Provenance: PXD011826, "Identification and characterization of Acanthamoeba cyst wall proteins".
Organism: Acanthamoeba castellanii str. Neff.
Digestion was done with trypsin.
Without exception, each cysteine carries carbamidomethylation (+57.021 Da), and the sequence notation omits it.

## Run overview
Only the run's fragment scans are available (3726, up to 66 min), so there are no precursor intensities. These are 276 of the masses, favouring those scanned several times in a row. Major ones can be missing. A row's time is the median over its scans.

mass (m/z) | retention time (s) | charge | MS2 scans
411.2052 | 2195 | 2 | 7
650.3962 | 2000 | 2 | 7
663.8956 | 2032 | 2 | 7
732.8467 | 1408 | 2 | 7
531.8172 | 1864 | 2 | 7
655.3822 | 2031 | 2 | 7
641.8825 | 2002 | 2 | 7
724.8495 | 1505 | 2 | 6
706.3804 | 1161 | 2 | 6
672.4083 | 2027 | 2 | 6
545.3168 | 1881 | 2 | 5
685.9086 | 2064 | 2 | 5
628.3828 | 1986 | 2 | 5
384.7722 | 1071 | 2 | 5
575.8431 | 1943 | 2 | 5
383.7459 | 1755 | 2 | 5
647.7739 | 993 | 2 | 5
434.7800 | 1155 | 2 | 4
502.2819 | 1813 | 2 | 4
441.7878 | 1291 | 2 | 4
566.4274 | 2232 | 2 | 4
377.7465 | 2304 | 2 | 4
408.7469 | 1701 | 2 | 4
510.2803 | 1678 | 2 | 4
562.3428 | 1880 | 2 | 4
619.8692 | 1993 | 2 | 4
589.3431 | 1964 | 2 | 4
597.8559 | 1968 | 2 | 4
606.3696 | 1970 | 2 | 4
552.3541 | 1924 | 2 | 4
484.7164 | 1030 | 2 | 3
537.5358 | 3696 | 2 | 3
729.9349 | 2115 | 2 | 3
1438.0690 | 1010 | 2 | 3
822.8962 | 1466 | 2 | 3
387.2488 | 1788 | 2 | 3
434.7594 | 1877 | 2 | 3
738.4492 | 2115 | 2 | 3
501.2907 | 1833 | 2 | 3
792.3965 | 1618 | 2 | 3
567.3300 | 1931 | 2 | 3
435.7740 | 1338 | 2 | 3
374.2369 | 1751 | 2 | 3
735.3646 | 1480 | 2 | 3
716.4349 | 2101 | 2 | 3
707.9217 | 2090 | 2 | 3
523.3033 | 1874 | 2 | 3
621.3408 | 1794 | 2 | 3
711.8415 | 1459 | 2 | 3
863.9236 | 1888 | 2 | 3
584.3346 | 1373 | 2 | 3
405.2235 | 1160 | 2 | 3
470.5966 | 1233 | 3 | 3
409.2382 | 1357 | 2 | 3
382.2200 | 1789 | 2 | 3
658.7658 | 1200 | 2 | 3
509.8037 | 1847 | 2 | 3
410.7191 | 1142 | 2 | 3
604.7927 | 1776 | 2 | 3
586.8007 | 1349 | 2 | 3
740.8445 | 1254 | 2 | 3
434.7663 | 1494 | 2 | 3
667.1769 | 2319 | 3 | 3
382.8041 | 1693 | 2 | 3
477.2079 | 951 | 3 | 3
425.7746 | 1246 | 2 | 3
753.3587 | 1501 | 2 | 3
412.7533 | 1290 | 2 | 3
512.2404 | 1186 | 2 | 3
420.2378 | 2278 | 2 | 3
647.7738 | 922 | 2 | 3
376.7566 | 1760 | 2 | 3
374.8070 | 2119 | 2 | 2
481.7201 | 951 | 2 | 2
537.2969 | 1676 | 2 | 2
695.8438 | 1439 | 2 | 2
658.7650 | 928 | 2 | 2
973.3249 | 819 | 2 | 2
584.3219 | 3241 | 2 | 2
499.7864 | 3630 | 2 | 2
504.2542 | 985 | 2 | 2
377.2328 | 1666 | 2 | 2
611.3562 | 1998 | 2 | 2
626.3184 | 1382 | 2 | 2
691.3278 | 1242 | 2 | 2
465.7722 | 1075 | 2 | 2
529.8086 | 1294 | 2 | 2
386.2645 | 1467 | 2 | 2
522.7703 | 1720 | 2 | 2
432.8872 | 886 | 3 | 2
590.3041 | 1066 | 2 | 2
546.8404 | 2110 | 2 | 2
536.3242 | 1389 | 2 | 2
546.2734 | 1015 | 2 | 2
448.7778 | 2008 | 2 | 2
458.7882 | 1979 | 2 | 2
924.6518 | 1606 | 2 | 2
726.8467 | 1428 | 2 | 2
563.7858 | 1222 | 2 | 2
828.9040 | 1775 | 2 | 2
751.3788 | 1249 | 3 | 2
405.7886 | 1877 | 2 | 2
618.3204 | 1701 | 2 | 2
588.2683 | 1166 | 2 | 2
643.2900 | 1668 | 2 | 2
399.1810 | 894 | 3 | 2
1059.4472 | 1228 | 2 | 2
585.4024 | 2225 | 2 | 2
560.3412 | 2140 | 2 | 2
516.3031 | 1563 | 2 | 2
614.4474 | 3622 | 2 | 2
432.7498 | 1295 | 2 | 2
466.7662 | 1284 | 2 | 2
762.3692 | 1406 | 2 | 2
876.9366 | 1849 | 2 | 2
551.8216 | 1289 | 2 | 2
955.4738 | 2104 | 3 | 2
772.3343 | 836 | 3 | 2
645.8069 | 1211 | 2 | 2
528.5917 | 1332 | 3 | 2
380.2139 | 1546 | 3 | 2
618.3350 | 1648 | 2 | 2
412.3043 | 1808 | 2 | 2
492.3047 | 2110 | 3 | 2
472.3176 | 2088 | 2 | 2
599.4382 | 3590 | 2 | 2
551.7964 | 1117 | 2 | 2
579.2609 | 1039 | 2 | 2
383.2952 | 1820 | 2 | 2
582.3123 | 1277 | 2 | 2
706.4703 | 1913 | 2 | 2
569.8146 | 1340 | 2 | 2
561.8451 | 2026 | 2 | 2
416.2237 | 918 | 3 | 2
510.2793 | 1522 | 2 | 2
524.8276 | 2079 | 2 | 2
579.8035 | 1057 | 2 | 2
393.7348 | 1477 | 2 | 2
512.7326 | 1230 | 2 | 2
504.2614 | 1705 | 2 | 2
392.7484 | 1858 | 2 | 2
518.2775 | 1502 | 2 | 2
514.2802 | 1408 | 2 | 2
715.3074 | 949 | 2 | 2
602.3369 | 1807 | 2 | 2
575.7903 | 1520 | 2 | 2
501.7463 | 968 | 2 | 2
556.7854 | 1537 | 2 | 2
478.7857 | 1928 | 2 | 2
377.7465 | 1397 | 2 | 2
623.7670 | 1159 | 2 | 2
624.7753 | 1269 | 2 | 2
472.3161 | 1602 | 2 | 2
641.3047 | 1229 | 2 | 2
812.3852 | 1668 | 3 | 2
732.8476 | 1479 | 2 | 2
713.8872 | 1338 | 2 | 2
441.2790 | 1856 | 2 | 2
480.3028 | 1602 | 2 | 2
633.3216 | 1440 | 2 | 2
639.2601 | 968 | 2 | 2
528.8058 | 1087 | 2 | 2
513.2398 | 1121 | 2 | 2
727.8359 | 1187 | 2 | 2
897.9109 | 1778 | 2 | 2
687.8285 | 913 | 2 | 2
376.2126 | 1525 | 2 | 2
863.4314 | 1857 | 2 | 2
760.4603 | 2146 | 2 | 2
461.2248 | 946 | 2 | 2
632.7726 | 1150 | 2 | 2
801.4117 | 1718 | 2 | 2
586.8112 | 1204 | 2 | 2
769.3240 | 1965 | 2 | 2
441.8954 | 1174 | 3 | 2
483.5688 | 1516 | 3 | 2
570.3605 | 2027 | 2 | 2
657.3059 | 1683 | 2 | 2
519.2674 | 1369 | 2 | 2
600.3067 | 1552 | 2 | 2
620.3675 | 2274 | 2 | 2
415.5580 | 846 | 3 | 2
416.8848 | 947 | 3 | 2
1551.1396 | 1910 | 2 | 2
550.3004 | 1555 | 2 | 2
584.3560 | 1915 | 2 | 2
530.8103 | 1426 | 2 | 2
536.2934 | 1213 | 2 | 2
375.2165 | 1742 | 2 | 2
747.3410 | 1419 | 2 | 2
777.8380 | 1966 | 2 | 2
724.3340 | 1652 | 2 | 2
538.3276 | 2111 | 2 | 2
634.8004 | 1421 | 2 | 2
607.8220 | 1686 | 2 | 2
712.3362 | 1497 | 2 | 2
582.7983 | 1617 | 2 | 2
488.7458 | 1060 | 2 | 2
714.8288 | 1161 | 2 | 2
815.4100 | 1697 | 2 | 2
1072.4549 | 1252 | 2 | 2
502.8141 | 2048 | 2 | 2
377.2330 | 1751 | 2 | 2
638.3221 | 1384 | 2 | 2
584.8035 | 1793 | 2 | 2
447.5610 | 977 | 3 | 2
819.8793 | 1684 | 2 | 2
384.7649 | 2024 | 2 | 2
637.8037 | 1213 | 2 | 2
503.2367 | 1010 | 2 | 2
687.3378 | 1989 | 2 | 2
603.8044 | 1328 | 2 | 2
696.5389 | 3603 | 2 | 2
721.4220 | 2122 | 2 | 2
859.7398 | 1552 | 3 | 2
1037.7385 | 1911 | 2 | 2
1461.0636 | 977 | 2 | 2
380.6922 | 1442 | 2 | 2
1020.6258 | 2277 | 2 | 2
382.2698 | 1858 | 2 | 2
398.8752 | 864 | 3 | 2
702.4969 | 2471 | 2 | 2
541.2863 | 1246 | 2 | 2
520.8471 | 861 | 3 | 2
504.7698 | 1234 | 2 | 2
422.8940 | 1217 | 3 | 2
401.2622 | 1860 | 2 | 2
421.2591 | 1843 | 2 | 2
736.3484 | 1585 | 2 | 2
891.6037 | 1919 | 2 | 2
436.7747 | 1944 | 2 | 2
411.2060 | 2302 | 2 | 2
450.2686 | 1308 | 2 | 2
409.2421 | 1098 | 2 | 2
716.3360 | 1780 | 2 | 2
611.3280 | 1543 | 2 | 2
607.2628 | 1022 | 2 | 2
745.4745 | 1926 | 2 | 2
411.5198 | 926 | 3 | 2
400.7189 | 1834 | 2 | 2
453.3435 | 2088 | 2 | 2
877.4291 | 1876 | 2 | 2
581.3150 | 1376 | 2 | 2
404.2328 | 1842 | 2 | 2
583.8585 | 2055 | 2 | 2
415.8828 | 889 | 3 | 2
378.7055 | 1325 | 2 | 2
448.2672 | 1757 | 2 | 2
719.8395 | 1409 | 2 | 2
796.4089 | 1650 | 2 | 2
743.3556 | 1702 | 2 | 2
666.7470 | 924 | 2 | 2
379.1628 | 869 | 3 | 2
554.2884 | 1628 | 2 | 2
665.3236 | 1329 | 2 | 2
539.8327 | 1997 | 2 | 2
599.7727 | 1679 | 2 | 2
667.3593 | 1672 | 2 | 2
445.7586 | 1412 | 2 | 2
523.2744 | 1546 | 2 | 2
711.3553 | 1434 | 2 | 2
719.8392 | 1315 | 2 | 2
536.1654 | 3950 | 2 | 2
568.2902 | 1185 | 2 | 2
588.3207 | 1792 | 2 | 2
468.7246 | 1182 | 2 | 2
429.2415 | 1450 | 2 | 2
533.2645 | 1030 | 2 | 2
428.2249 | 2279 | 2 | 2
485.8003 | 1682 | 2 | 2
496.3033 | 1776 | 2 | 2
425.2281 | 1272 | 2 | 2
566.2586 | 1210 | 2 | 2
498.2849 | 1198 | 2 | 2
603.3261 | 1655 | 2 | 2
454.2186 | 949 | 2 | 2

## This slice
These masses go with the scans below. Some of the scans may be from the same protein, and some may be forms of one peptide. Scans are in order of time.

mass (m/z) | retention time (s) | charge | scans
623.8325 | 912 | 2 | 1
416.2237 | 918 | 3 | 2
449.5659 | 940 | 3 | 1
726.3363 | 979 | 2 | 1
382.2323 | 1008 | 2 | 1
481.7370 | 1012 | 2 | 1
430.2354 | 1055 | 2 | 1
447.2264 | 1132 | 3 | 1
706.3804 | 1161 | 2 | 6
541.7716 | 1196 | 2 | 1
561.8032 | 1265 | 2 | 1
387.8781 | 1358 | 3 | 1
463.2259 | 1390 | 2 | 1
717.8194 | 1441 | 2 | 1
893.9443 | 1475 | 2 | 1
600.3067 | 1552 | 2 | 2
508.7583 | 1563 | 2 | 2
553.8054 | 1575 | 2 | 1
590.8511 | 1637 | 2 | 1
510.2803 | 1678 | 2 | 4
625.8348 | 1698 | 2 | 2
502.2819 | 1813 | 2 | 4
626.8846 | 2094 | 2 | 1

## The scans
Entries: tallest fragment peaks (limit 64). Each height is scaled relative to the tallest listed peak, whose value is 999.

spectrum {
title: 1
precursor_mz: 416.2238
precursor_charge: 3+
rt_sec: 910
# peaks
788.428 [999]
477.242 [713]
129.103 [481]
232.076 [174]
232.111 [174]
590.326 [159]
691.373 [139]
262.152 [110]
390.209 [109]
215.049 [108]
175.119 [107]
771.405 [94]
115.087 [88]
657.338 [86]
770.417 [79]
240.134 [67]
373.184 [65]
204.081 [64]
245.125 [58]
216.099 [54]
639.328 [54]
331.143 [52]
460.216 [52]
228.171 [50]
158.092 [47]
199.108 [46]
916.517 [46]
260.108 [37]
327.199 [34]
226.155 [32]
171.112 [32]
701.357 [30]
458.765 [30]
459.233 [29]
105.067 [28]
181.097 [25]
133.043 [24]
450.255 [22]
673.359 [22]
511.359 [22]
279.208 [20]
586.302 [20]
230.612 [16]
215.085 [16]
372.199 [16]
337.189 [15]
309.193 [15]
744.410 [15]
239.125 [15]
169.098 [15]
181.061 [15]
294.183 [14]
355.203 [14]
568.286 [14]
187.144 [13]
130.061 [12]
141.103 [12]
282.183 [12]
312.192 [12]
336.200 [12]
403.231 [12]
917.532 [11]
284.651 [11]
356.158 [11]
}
Assigned peaks: y(1) +R at 175.12 | y(2) +S at 262.15 | y(3) +Q at 390.21 | y(4) +S at 477.24 | y(4)(2+) at 239.13 | y(5) +I at 590.33 | y(6) +T at 691.37 | y(7) +P at 788.43 | y(8) +K at 916.52 | y(8)(2+) at 458.77 | b(2) +AC at 232.08 | b(3) +V at 331.14 | b(4) +K at 459.23 | b(6) +PT at 657.34 | b(7) +I at 770.42 | y(1)-NH3 at 158.09 | y(2)-NH3 at 245.13 | y(3)-H2O at 372.20 | y(3)-NH3 at 373.18 | y(4)-NH3 at 460.22 | y(4)-NH3(2+) at 230.61 | y(6)-H2O at 673.36 | y(6)-H2O(2+) at 337.19 | y(7)-NH3 at 771.41 | y(8)-NH3(2+) at 450.26 | b(6)-H2O at 639.33 | a(2) at 204.08 | int(PT-CO) at 171.11 | int(PT-H2O) at 181.10 | int(PT) at 199.11 | int(SQ) at 216.10 | int(KP) at 226.16 | int(VK) at 228.17 | int(CV-CO) at 232.11 | int(CV) at 260.11 | int(PTI-H2O) at 294.18 | int(PTI) at 312.19 | imm C(cam) at 133.04
Shortlist:
1) ACVKPTISQSR: firm
Source protein: Carbohydrate binding domain cbm49 protein (ACA1_379140, L8GT02)

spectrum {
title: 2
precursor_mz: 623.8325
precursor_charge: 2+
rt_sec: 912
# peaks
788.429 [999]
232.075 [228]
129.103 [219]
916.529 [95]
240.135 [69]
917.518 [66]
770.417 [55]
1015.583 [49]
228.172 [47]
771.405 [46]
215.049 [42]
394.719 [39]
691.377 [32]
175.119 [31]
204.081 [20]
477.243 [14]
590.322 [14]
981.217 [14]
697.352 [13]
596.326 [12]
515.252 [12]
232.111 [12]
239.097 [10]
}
The same neutral mass as scan 1, at another charge and at about the same time. The peaks in common include that scan's b(2), b(7), y(1), y(4), y(5), y(6), y(7) and y(8).
Assigned peaks: y(1) +R at 175.12 | y(4) +SQS at 477.24 | y(5) +I at 590.32 | y(6) +T at 691.38 | y(7) +P at 788.43 | y(7)(2+) at 394.72 | y(8) +K at 916.53 | y(9) +V at 1015.58 | b(2) +AC at 232.08 | b(7) at 770.42 | y(7)-NH3 at 771.41 | a(2) at 204.08 | int(VK) at 228.17
Shortlist:
1) ACVKPTISQSR: firm
Source protein: Carbohydrate binding domain cbm49 protein (ACA1_379140, L8GT02)

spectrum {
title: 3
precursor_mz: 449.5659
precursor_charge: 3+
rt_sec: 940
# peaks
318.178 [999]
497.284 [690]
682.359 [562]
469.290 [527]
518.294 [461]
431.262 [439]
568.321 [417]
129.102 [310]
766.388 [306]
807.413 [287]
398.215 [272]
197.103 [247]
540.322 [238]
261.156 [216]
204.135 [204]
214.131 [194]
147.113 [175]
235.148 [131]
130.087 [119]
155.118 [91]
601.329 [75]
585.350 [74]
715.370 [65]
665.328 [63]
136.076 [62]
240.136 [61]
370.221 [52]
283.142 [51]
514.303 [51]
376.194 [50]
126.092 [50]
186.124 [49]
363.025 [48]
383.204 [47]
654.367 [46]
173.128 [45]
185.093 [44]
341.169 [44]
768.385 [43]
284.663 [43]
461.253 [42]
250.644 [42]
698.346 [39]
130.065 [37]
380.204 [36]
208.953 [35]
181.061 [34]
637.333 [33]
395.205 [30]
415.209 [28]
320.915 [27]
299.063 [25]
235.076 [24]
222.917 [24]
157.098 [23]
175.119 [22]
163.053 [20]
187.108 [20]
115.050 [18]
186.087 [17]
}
Assigned peaks: y(1) +K at 147.11 | y(2) +G at 204.14 | y(3) +G at 261.16 | y(4) +G at 318.18 | y(5) +L at 431.26 | y(6) +S at 518.29 | y(7) +M[Oxidation] at 665.33 | b(2) +GR at 214.13 | b(4) +PS at 398.22 | b(5) +V at 497.28 | b(6) +A at 568.32 | b(6)(2+) at 284.66 | b(7) +N at 682.36 | y(1)-H2O at 129.10 | y(1)-NH3 at 130.09 | y(2)-H2O at 186.12 | y(2)-NH3 at 187.11 | y(6)-H2O(2+) at 250.64 | y(7)-CH4SO at 601.33 | y(8)-CH4SO at 715.37 | b(2)-NH3 at 197.10 | b(4)-H2O at 380.20 | a(4) at 370.22 | a(5) at 469.29 | a(6) at 540.32 | a(7) at 654.37 | int(GG) at 115.05 | int(PS-CO) at 157.10 | int(PS) at 185.09 | int(AN) at 186.09 | int(M[Oxidation]S) at 235.08
Shortlist:
1) GRPSVANM[Oxidation]SLGGGK: firm
Source protein: Serine proteinase (ACA1_155550, L8H1H6)

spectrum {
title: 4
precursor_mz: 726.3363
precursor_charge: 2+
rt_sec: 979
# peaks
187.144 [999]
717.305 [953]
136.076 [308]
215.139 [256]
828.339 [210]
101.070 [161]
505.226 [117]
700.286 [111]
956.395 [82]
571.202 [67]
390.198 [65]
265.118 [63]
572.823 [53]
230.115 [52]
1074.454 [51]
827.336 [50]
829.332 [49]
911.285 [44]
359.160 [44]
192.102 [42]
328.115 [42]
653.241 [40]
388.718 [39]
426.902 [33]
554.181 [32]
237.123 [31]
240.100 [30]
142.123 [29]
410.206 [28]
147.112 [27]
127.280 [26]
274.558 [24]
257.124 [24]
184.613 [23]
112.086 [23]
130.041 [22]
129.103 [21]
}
Assigned peaks: y(1) +K at 147.11 | y(3) +NE at 390.20 | y(4) +D at 505.23 | y(6) +PD at 717.31 | y(6)(2+) at 359.16 | b(2) +TI at 215.14 | y(1)-H2O at 129.10 | y(7)-NH3 at 828.34 | y(8)-NH3 at 956.40 | a(2) at 187.14 | int(TQ) at 230.12 | int(YT-CO) at 237.12 | int(QQ) at 257.12 | int(YT) at 265.12 | int(PDD) at 328.12 | int(PDDNE) at 571.20 | imm Q at 101.07 | imm Y at 136.08
Shortlist:
1) TIYTQQPDDNEK: firm
Source protein: Dynamin domain containing protein (ACA1_296890, L8HLM2)

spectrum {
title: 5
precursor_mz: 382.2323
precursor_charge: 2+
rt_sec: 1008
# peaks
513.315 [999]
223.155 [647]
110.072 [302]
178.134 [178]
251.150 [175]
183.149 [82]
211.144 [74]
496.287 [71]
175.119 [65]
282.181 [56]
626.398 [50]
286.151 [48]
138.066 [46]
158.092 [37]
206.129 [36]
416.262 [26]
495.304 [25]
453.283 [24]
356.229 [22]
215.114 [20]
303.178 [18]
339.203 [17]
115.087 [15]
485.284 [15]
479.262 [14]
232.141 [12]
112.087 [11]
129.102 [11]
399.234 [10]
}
Assigned peaks: y(1) +R at 175.12 | y(2) +G at 232.14 | y(3) +A at 303.18 | y(4) +L at 416.26 | y(5) +P at 513.32 | y(6) +I at 626.40 | b(2) +HI at 251.15 | y(1)-NH3 at 158.09 | y(2)-NH3 at 215.11 | y(3)-NH3 at 286.15 | y(4)-NH3 at 399.23 | y(5)-NH3 at 496.29 | a(2) at 223.16 | int(IP-CO) at 183.15 | int(IP) at 211.14 | int(PLA) at 282.18 | int(PLAG) at 339.20 | imm H at 110.07 | imm R-NH3 at 112.09
Shortlist:
1) HIPLAGR: firm
Source protein: Actinrelated protein 3, putative (ACA1_396540, L8HDK5)

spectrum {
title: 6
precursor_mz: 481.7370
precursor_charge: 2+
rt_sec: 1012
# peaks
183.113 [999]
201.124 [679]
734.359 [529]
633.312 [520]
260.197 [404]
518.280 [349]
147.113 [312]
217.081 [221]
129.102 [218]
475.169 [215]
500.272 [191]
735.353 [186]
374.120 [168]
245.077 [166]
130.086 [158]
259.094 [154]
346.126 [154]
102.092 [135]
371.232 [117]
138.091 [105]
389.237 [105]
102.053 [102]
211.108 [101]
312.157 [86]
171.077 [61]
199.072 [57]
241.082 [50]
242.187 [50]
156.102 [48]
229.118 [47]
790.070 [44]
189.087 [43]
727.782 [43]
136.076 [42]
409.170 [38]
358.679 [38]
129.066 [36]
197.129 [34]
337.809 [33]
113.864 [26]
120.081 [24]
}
Assigned peaks: y(1) +K at 147.11 | y(2) +L at 260.20 | y(3) +E at 389.24 | y(4) +E at 518.28 | y(5) +D at 633.31 | y(6) +T at 734.36 | b(2) +EV at 229.12 | y(1)-H2O at 129.10 | y(1)-NH3 at 130.09 | y(2)-H2O at 242.19 | y(3)-H2O at 371.23 | y(4)-H2O at 500.27 | y(6)-H2O(2+) at 358.68 | b(2)-H2O at 211.11 | b(3)-H2O at 312.16 | a(1) at 102.05 | a(2) at 201.12 | int(TD-CO) at 189.09 | int(TD-H2O) at 199.07 | int(TD) at 217.08 | int(EE-H2O) at 241.08 | int(DE) at 245.08 | int(EE) at 259.09 | int(TDE) at 346.13 | int(DEE) at 374.12 | int(TDEE) at 475.17
Shortlist:
1) EVTDEELK: firm
Source protein: Citrate synthase (ACA1_183620, L8HAH1)

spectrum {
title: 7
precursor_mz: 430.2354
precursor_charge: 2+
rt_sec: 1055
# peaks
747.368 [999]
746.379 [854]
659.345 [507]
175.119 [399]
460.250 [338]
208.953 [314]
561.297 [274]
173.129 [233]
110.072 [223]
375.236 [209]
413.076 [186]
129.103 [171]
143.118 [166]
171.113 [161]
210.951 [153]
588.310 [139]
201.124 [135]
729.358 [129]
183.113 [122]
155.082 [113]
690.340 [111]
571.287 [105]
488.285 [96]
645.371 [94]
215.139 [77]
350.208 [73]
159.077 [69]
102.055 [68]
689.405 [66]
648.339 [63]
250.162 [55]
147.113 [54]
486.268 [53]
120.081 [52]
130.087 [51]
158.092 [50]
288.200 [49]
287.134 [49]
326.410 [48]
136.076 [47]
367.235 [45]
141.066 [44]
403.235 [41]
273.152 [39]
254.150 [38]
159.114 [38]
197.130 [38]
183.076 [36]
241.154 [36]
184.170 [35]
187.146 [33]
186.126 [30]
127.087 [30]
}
Assigned peaks: y(1) +R at 175.12 | y(3) +LD at 403.24 | y(4) +G at 460.25 | y(5) +Q at 588.31 | y(6) +A at 659.35 | y(7) +S at 746.38 | b(2) +IS at 201.12 | y(1)-NH3 at 158.09 | y(5)-NH3 at 571.29 | y(7)-NH3 at 729.36 | b(2)-H2O at 183.11 | b(3)-H2O at 254.15 | a(2) at 173.13 | int(SA-H2O) at 141.07 | int(GL-CO) at 143.12 | int(SA) at 159.08 | int(GL) at 171.11 | int(SAQ) at 287.13
Shortlist:
1) ISAQGLDR: firm
Source protein: Eukaryotic translation initiation factor 5B (ACA1_322560, L8HB34)

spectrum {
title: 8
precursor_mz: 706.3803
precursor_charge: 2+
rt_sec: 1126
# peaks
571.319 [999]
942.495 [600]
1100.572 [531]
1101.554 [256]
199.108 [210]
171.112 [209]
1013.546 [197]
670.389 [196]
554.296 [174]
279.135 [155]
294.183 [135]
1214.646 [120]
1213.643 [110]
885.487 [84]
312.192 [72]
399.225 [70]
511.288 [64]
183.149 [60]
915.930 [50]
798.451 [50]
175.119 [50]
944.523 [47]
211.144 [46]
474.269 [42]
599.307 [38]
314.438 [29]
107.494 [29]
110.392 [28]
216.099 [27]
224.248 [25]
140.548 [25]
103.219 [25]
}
Assigned peaks: y(1) +R at 175.12 | y(4) +PTT at 474.27 | y(5) +P at 571.32 | y(6) +V at 670.39 | y(7) +Q at 798.45 | y(8) +S at 885.49 | y(9) +G at 942.50 | y(10) +A at 1013.55 | y(11) +S at 1100.57 | y(12) +L at 1213.64 | b(2) +TP at 199.11 | b(3) +L at 312.19 | b(4) +S at 399.23 | y(5)-NH3 at 554.30 | b(3)-H2O at 294.18 | a(2) at 171.11 | int(PL-CO) at 183.15 | int(PL) at 211.14 | int(SQ) at 216.10 | y(12) 13C at 1214.65
Shortlist:
1) TPLSAGSQVPPTTR: firm
Source protein: Carbohydrate binding domain cbm49 protein (ACA1_245650, L8GK98)

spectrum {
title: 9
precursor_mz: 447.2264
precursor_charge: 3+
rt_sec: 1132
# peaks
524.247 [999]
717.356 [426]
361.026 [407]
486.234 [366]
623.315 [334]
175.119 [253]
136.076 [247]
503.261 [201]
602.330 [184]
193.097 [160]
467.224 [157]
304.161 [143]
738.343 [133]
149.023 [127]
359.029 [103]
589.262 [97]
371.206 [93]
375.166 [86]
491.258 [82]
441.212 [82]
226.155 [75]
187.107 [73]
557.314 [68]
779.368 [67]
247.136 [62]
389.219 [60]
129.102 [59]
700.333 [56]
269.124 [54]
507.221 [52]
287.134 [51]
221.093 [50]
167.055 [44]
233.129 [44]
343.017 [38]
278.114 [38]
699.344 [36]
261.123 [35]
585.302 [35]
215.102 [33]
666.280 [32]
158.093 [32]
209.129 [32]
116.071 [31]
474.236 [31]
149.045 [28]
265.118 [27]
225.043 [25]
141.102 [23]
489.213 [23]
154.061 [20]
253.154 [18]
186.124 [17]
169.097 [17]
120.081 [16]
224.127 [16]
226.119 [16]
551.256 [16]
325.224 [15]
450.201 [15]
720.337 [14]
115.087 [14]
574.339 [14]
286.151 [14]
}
Assigned peaks: y(1) +R at 175.12 | y(2) +E at 304.16 | y(3) +Y at 467.22 | y(4) +G at 524.25 | y(5) +V at 623.32 | y(6) +D at 738.34 | b(2) +KP at 226.16 | b(3) +Y at 389.22 | b(4) +N at 503.26 | b(5) +V at 602.33 | b(6) +D at 717.36 | y(1)-NH3 at 158.09 | y(2)-H2O at 286.15 | y(2)-NH3 at 287.13 | y(3)-NH3 at 450.20 | y(4)-NH3 at 507.22 | y(6)-H2O at 720.34 | b(2)-NH3 at 209.13 | b(3)-H2O at 371.21 | b(4)-NH3 at 486.23 | b(5)-NH3 at 585.30 | b(6)-H2O at 699.34 | b(6)-NH3 at 700.33 | int(VD-CO) at 187.11 | int(GY-CO) at 193.10 | int(VD) at 215.10 | int(GY) at 221.09 | int(PY-CO) at 233.13 | int(PY) at 261.12 | int(YN) at 278.11 | int(PYN) at 375.17 | int(PYNV) at 474.24 | int(PYNVD) at 589.26 | imm Y at 136.08
Shortlist:
1) KPYNVDVGYER: firm
Source protein: Actinrelated protein 3, putative (ACA1_396540, L8HDK5)

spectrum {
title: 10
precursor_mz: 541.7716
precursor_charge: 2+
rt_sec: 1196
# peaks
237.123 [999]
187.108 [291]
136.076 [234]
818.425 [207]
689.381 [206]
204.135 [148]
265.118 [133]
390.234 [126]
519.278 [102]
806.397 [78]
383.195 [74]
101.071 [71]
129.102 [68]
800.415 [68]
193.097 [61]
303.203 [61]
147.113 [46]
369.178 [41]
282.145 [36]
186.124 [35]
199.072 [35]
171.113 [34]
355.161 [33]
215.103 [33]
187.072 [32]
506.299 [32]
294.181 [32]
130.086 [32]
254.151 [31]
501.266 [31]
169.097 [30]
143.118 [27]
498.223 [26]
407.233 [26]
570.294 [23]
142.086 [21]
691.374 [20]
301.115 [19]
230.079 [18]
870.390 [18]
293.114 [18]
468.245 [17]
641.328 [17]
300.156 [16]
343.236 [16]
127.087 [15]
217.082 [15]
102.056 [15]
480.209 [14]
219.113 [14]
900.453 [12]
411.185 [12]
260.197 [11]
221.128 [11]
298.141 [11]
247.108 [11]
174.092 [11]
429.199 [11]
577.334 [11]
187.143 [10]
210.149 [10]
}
Assigned peaks: y(1) +K at 147.11 | y(2) +G at 204.14 | y(3) +V at 303.20 | y(4) +S at 390.23 | y(5) +E at 519.28 | y(7) +GI at 689.38 | y(8) +E at 818.43 | b(2) +TY at 265.12 | y(1)-H2O at 129.10 | y(1)-NH3 at 130.09 | y(2)-H2O at 186.12 | y(2)-NH3 at 187.11 | y(5)-H2O at 501.27 | y(8)-H2O at 800.42 | b(2)-H2O at 247.11 | a(2) at 237.12 | int(GI-CO) at 143.12 | int(GI) at 171.11 | int(EG) at 187.07 | int(ES-H2O) at 199.07 | int(ES) at 217.08 | int(EGI-H2O) at 282.15 | int(YE) at 293.11 | int(EGI) at 300.16 | int(EGIE) at 429.20 | imm E at 102.06 | imm Y at 136.08
Shortlist:
1) TYEGIESVGK: firm
Source protein: Actinrelated protein 3, putative (ACA1_396540, L8HDK5)

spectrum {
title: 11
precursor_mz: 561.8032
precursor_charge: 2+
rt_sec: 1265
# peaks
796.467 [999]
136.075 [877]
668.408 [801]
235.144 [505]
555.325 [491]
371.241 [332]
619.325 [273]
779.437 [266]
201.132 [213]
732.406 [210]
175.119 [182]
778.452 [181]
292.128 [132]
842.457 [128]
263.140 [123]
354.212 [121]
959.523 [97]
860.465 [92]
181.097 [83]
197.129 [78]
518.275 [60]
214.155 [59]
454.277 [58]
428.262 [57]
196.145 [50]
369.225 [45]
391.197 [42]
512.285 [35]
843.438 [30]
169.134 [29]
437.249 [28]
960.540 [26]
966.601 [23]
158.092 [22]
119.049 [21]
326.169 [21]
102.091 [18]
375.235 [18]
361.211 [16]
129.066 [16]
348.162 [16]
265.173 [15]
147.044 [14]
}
Assigned peaks: y(1) +R at 175.12 | y(3) +PV at 371.24 | y(4) +M[Oxidation] at 518.28 | y(5) +T at 619.33 | y(6) +I at 732.41 | y(7) +Q at 860.47 | b(2) +VY at 263.14 | b(3) +Q at 391.20 | y(1)-NH3 at 158.09 | y(3)-NH3 at 354.21 | y(4)-CH4SO at 454.28 | y(5)-CH4SO at 555.33 | y(6)-CH4SO at 668.41 | y(7)-CH4SO at 796.47 | y(7)-H2O at 842.46 | y(7)-NH3 at 843.44 | a(2) at 235.14 | int(PV-CO) at 169.13 | int(PV) at 197.13 | int(YQ) at 292.13 | imm Y at 136.08
Shortlist:
1) VYQITM[Oxidation]PVR: firm
Source protein: Actinrelated protein 3, putative (ACA1_396540, L8HDK5)

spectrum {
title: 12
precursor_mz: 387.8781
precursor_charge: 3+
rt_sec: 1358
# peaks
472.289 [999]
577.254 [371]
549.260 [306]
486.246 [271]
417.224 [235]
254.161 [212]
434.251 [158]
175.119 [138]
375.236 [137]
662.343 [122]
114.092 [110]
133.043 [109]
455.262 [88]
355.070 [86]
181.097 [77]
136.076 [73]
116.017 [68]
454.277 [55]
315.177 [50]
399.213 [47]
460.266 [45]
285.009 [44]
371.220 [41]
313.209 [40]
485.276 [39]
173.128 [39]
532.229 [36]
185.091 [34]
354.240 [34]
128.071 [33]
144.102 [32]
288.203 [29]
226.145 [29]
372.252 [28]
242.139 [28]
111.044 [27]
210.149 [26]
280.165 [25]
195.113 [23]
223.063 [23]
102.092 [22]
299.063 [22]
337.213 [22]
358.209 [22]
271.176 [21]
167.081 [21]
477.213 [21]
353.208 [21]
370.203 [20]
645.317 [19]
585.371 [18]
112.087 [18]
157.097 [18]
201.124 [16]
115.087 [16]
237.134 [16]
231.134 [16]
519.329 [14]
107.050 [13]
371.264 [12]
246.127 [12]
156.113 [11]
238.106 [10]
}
Assigned peaks: y(1) +R at 175.12 | y(2) +L at 288.20 | y(3) +S at 375.24 | y(4) +P at 472.29 | y(5) +I at 585.37 | b(2) +RP at 254.16 | b(3) +Y at 417.22 | b(4) +C at 577.25 | y(2)-NH3 at 271.18 | y(3)-NH3 at 358.21 | y(4)-H2O at 454.28 | y(4)-NH3 at 455.26 | b(2)-NH3 at 237.13 | b(3)-H2O at 399.21 | a(4) at 549.26 | int(PS-CO) at 157.10 | int(PS-H2O) at 167.08 | int(SL-CO) at 173.13 | int(PS) at 185.09 | int(SL) at 201.12 | imm R-NH3 at 112.09 | imm C(cam) at 133.04 | imm Y at 136.08
Shortlist:
1) RPYCIPSLR: firm
Source protein: Twinarginine translocation pathway protein, putative (ACA1_068450, L8HFQ2)

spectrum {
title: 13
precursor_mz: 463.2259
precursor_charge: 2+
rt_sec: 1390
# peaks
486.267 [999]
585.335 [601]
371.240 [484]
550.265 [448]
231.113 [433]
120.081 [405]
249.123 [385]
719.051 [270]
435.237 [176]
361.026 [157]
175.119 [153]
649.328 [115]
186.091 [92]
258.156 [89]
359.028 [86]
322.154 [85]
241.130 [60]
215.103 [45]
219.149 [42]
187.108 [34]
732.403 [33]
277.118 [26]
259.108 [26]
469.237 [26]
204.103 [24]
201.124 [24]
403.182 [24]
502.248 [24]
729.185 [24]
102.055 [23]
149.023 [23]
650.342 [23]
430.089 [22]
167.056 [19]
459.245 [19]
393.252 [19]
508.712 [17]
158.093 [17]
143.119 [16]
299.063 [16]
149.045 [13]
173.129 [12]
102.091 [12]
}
Assigned peaks: y(1) +R at 175.12 | y(2) +M[Oxidation] at 322.15 | y(3) +L at 435.24 | y(4) +D at 550.27 | y(5) +V at 649.33 | b(2) +EF at 277.12 | y(1)-NH3 at 158.09 | y(2)-CH4SO at 258.16 | y(3)-CH4SO at 371.24 | y(4)-CH4SO at 486.27 | y(5)-CH4SO at 585.34 | y(6)-CH4SO at 732.40 | b(2)-H2O at 259.11 | a(1) at 102.06 | a(2) at 249.12 | imm F at 120.08
Shortlist:
1) EFVDLM[Oxidation]R: firm
Source protein: Citrate synthase (ACA1_183620, L8HAH1)

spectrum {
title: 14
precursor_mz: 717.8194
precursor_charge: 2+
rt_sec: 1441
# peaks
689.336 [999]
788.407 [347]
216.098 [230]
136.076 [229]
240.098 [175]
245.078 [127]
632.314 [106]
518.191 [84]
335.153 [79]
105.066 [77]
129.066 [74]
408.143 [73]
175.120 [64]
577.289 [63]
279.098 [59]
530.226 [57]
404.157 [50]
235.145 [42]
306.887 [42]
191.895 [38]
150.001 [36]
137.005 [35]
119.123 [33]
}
Assigned peaks: y(1) +R at 175.12 | y(2) +C at 335.15 | y(5) +PSI at 632.31 | y(6) +G at 689.34 | y(7) +V at 788.41 | b(2) +[Gln->pyro-Glu]-QQ at 240.10 | b(4) +YD at 518.19 | int(DE) at 245.08 | int(YD) at 279.10 | int(YDE) at 408.14 | imm Y at 136.08
Shortlist:
1) [Gln->pyro-Glu]-QQYDEVGPSICR: firm
Source protein: Actinrelated protein 3, putative (ACA1_396540, L8HDK5)

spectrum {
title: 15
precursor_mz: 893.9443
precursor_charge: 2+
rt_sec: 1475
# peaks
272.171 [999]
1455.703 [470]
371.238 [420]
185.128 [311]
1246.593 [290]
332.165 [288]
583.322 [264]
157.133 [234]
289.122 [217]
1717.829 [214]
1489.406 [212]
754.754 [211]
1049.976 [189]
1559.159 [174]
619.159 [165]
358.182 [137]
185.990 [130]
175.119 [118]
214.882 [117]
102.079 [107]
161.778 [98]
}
Assigned peaks: y(1) +R at 175.12 | y(2) +P at 272.17 | y(3) +V at 371.24 | y(5) +PD at 583.32 | y(13) at 1455.70 | b(2) +AI at 185.13 | b(3) +M[Oxidation] at 332.17 | a(2) at 157.13 | int(IM[Oxidation]P) at 358.18
Shortlist:
1) AIM[Oxidation]PIYAANNEPDVPR: good
Source protein: Zinc finger protein (ACA1_066070, L8H071)

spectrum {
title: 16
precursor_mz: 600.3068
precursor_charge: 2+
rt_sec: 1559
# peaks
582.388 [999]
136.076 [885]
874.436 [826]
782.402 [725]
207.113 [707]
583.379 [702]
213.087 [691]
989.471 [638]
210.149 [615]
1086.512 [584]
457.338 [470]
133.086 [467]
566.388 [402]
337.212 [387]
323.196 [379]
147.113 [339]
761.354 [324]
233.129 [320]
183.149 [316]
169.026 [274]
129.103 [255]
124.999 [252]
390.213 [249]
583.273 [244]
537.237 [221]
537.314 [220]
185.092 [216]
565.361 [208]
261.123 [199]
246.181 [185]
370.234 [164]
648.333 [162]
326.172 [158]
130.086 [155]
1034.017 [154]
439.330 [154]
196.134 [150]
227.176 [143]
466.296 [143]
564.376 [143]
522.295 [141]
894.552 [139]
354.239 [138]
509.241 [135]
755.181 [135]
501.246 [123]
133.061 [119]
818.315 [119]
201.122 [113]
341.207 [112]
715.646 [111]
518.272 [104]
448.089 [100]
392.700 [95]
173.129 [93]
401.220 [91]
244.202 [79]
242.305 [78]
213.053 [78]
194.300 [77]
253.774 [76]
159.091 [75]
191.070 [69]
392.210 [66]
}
Assigned peaks: y(1) +K at 147.11 | y(3) +GW at 390.21 | y(4) +Q at 518.27 | y(6) +NE at 761.35 | y(7) +L at 874.44 | y(8) +D at 989.47 | y(9) +P at 1086.51 | b(3) +LPD at 326.17 | y(1)-H2O at 129.10 | y(1)-NH3 at 130.09 | y(4)-NH3 at 501.25 | a(2) at 183.15 | imm W at 159.09
Shortlist:
1) LPDLNEQGWK: firm
Source protein: Twinarginine translocation pathway protein, putative (ACA1_068450, L8HFQ2)

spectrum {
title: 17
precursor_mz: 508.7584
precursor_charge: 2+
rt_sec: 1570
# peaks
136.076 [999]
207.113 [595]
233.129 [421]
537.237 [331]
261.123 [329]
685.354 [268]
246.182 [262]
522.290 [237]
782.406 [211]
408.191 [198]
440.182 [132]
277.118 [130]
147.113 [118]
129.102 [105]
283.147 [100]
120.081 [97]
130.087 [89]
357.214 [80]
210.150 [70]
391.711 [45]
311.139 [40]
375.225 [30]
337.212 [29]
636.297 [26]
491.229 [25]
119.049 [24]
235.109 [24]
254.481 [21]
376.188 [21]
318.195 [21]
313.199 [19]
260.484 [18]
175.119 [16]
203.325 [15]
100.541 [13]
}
Assigned peaks: y(1) +K at 147.11 | y(2) +V at 246.18 | y(3) +E at 375.23 | y(4) +F at 522.29 | y(5) +Y at 685.35 | y(6) +P at 782.41 | y(6)(2+) at 391.71 | b(2) +AY at 235.11 | y(1)-H2O at 129.10 | y(1)-NH3 at 130.09 | y(3)-H2O at 357.21 | a(2) at 207.11 | int(YP-CO) at 233.13 | int(YP) at 261.12 | int(FE) at 277.12 | int(YF-CO) at 283.15 | int(YF) at 311.14 | int(FEV) at 376.19 | int(PYF) at 408.19 | int(YFE) at 440.18 | int(PYFE) at 537.24 | imm F at 120.08 | imm Y at 136.08
Shortlist:
1) AYPYFEVK: firm
Source protein: Twinarginine translocation pathway protein, putative (ACA1_068450, L8HFQ2)

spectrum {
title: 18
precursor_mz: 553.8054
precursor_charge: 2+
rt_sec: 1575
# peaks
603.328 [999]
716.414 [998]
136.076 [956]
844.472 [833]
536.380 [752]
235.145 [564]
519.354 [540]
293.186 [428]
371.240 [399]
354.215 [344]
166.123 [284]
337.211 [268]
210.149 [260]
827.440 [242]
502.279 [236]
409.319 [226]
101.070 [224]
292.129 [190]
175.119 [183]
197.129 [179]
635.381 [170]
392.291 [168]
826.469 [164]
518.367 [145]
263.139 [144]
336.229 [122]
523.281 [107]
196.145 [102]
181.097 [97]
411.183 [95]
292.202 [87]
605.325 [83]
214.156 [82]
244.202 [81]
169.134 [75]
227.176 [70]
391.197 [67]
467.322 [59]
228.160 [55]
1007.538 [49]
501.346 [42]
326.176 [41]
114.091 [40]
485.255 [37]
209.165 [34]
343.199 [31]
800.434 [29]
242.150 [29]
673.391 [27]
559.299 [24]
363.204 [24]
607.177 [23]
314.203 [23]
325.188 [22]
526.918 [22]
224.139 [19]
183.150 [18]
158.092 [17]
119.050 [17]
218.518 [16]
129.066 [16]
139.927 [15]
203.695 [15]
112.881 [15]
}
Relative to scan 11, the neutral mass is about 16.00 Da lighter. Recurring here: scan 11's b(2), b(3), y(1) and y(3). Shifted by that mass: that scan's y(4) to 502.28, y(5) to 603.33, y(6) to 716.41, y(7) to 844.47.
Assigned peaks: y(1) +R at 175.12 | y(3) +PV at 371.24 | y(4) +M at 502.28 | y(5) +T at 603.33 | y(6) +I at 716.41 | y(7) +Q at 844.47 | y(8) +Y at 1007.54 | b(2) +VY at 263.14 | b(3) +Q at 391.20 | b(5) +IT at 605.33 | y(1)-NH3 at 158.09 | y(3)-NH3 at 354.22 | y(4)-NH3 at 485.26 | y(7)-NH3 at 827.44 | a(2) at 235.15 | a(3) at 363.20 | int(PV-CO) at 169.13 | int(PV) at 197.13 | int(QI-CO) at 214.16 | int(QI) at 242.15 | int(YQ) at 292.13 | int(QIT-H2O) at 325.19 | int(QIT) at 343.20 | imm Q at 101.07 | imm Y at 136.08
Shortlist:
1) VYQITMPVR: firm
Source protein: Actinrelated protein 3, putative (ACA1_396540, L8HDK5)

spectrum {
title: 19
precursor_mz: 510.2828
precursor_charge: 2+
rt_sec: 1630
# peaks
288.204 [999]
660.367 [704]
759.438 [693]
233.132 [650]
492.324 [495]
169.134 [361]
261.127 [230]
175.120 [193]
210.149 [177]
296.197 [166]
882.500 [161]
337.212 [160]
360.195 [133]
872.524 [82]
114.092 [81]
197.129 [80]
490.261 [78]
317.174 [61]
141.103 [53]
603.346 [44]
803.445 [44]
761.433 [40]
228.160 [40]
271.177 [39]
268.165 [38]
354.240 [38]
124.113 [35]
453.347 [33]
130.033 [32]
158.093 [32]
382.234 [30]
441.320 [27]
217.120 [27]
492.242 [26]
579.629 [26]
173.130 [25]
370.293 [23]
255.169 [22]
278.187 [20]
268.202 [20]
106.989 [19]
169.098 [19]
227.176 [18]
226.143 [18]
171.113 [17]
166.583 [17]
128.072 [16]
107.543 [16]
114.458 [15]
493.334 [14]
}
Assigned peaks: y(1) +R at 175.12 | y(2) +L at 288.20 | y(4) +SD at 490.26 | y(5) +L at 603.35 | y(6) +G at 660.37 | y(7) +V at 759.44 | y(8) +L at 872.52 | b(2) +M[Oxidation]L at 261.13 | b(3) +V at 360.20 | y(1)-NH3 at 158.09 | y(2)-NH3 at 271.18 | b(2)-CH4SO at 197.13 | b(3)-CH4SO at 296.20 | a(2) at 233.13 | int(GL) at 171.11
Shortlist:
1) M[Oxidation]LVGLSDLR: firm
Source protein: GAR domain-containing protein (ACA1_158000, L8HCF8)

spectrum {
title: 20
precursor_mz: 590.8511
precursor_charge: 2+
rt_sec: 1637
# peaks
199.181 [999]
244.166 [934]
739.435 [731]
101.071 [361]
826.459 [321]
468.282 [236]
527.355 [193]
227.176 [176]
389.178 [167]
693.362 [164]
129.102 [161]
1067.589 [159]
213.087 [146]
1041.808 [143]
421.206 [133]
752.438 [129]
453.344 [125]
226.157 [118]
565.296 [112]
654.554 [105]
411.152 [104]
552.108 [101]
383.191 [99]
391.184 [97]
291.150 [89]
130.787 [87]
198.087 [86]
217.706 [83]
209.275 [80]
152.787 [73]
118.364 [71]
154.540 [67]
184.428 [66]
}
Assigned peaks: y(2) +PK at 244.17 | y(5) +LGL at 527.36 | y(7) +PD at 739.44 | y(8) +S at 826.46 | y(10) +LQ at 1067.59 | b(2) +IL at 227.18 | y(1)-H2O at 129.10 | y(2)-H2O at 226.16 | a(2) at 199.18 | int(PD) at 213.09 | int(PDLG) at 383.19 | imm Q at 101.07
Shortlist:
1) ILQSPDLGLPK: firm
Source protein: NADbinding domain 4 domain containing protein (ACA1_115880, L8H4L6)

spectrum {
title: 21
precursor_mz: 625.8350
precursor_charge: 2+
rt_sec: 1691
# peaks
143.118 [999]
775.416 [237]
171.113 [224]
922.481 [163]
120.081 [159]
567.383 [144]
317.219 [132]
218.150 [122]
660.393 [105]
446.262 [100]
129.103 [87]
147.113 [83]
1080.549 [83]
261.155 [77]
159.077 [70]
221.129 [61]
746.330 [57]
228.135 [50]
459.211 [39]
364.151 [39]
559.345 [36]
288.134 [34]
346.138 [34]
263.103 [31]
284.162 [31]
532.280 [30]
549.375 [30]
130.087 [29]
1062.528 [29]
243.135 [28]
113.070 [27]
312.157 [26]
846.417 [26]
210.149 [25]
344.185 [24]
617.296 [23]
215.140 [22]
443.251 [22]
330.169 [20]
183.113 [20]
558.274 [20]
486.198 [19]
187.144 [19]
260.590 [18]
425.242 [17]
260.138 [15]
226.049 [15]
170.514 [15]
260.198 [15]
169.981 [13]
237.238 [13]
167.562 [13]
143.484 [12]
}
Assigned peaks: y(1) +K at 147.11 | y(2) +A at 218.15 | y(3) +V at 317.22 | y(4) +E at 446.26 | y(5) +L at 559.35 | y(6) +T at 660.39 | y(7) +D at 775.42 | y(8) +F at 922.48 | y(10) +GT at 1080.55 | b(2) +GI at 171.11 | b(3) +G at 228.14 | y(1)-H2O at 129.10 | y(1)-NH3 at 130.09 | a(2) at 143.12 | int(GT) at 159.08 | int(TL-CO) at 187.14 | int(TL) at 215.14 | int(LE) at 243.14 | int(FD) at 263.10 | int(DTL-H2O) at 312.16 | int(DTL) at 330.17 | int(TLE) at 344.19 | int(TFD-H2O) at 346.14 | int(TFD) at 364.15 | int(TLEV) at 443.25 | int(DTLE) at 459.21 | imm F at 120.08
Shortlist:
1) GIGTFDTLEVAK: firm
Source protein: Zinc finger protein (ACA1_066070, L8H071)

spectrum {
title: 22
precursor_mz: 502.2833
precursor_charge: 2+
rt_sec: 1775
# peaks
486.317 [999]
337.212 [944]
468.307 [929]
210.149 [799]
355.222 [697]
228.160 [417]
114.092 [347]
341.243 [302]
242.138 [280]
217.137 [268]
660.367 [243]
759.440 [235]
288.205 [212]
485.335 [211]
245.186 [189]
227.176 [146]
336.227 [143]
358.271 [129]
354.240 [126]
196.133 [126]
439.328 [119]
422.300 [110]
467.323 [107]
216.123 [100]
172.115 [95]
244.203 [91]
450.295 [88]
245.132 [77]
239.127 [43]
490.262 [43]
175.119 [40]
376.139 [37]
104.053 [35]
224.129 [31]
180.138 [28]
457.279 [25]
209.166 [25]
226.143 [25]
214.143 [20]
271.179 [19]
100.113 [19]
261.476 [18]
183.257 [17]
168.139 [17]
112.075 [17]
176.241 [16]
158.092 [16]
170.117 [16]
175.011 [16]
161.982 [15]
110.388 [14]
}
Compared with scan 19, this peptide measures about 16.00 Da lighter. Recurring here: that scan's y(1), y(2), y(4), y(6) and y(7). Moved by the same mass: that scan's b(2) to 245.13.
Assigned peaks: y(1) +R at 175.12 | y(2) +L at 288.21 | y(4) +SD at 490.26 | y(6) +GL at 660.37 | y(7) +V at 759.44 | b(2) +ML at 245.13 | y(1)-NH3 at 158.09 | y(2)-NH3 at 271.18 | a(2) at 217.14 | imm M at 104.05
Shortlist:
1) MLVGLSDLR: good
Source protein: GAR domain-containing protein (ACA1_158000, L8HCF8)

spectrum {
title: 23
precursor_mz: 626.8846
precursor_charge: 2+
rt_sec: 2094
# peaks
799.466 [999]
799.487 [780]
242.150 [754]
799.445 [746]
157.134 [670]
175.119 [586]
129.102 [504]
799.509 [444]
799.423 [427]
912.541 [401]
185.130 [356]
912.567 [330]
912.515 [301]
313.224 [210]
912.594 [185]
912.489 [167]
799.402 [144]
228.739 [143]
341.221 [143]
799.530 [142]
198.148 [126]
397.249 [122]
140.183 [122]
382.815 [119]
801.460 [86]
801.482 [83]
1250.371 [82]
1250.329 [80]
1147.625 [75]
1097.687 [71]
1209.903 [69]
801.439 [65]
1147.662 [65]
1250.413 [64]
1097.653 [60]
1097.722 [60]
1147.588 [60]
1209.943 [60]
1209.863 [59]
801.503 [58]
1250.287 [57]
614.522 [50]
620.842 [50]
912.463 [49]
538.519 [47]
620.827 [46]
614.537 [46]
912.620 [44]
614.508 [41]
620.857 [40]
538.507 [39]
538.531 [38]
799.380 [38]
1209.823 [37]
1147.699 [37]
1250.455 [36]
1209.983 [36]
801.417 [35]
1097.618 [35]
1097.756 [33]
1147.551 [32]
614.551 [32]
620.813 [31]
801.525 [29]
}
Assigned peaks: y(1) +R at 175.12 | y(7) at 799.47 | y(8) +L at 912.54 | b(2) +AL at 185.13 | b(3) +G at 242.15 | b(4) +V at 341.22 | a(2) at 157.13 | a(4) at 313.22
Shortlist:
1) ALGVLPSLVLDR: good
Source protein: Citrate synthase (ACA1_183620, L8HAH1)

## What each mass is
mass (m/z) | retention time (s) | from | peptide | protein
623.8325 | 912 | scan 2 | ACVKPTISQSR | Carbohydrate binding domain cbm49 protein (L8GT02)
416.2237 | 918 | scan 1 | ACVKPTISQSR | Carbohydrate binding domain cbm49 protein (L8GT02)
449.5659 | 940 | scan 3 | GRPSVANM[Oxidation]SLGGGK | Serine proteinase (L8H1H6)
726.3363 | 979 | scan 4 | TIYTQQPDDNEK | Dynamin domain containing protein (L8HLM2)
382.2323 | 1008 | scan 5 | HIPLAGR | Actinrelated protein 3, putative (L8HDK5)
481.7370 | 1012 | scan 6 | EVTDEELK | Citrate synthase (L8HAH1)
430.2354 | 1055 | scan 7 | ISAQGLDR | Eukaryotic translation initiation factor 5B (L8HB34)
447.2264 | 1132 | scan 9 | KPYNVDVGYER | Actinrelated protein 3, putative (L8HDK5)
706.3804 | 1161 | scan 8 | TPLSAGSQVPPTTR | Carbohydrate binding domain cbm49 protein (L8GK98)
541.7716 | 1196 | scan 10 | TYEGIESVGK | Actinrelated protein 3, putative (L8HDK5)
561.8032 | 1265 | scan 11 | VYQITM[Oxidation]PVR | Actinrelated protein 3, putative (L8HDK5)
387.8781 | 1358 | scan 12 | RPYCIPSLR | Twinarginine translocation pathway protein, putative (L8HFQ2)
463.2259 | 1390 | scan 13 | EFVDLM[Oxidation]R | Citrate synthase (L8HAH1)
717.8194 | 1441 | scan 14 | [Gln->pyro-Glu]-QQYDEVGPSICR | Actinrelated protein 3, putative (L8HDK5)
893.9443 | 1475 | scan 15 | AIM[Oxidation]PIYAANNEPDVPR | Zinc finger protein (L8H071)
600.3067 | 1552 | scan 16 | LPDLNEQGWK | Twinarginine translocation pathway protein, putative (L8HFQ2)
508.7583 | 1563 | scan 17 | AYPYFEVK | Twinarginine translocation pathway protein, putative (L8HFQ2)
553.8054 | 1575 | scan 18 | VYQITMPVR | Actinrelated protein 3, putative (L8HDK5)
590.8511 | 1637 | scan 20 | ILQSPDLGLPK | NADbinding domain 4 domain containing protein (L8H4L6)
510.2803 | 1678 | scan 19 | M[Oxidation]LVGLSDLR | GAR domain-containing protein (L8HCF8)
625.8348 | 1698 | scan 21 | GIGTFDTLEVAK | Zinc finger protein (L8H071)
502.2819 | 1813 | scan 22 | MLVGLSDLR | GAR domain-containing protein (L8HCF8)
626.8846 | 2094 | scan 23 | ALGVLPSLVLDR | Citrate synthase (L8HAH1)

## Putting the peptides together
- Scans 5, 9, 10, 11, 14 and 18: 5 peptides of Actinrelated protein 3, putative (ACA1_396540, L8HDK5). These scans cover residues 80-88, 201-207, 264-284 and 407-418 of its 428 residues.
- Scans 6, 13 and 23: 3 peptides of Citrate synthase (ACA1_183620, L8HAH1). These scans cover residues 274-280, 347-354 and 454-465 of its 496 residues.
- Scans 12, 16 and 17: 3 peptides of Twinarginine translocation pathway protein, putative (ACA1_068450, L8HFQ2). These scans cover residues 247-254, 360-368 and 479-488 of its 588 residues.
- Scans 15 and 21: 2 peptides of Zinc finger protein (ACA1_066070, L8H071). These scans cover residues 76-87 and 182-197 of its 493 residues.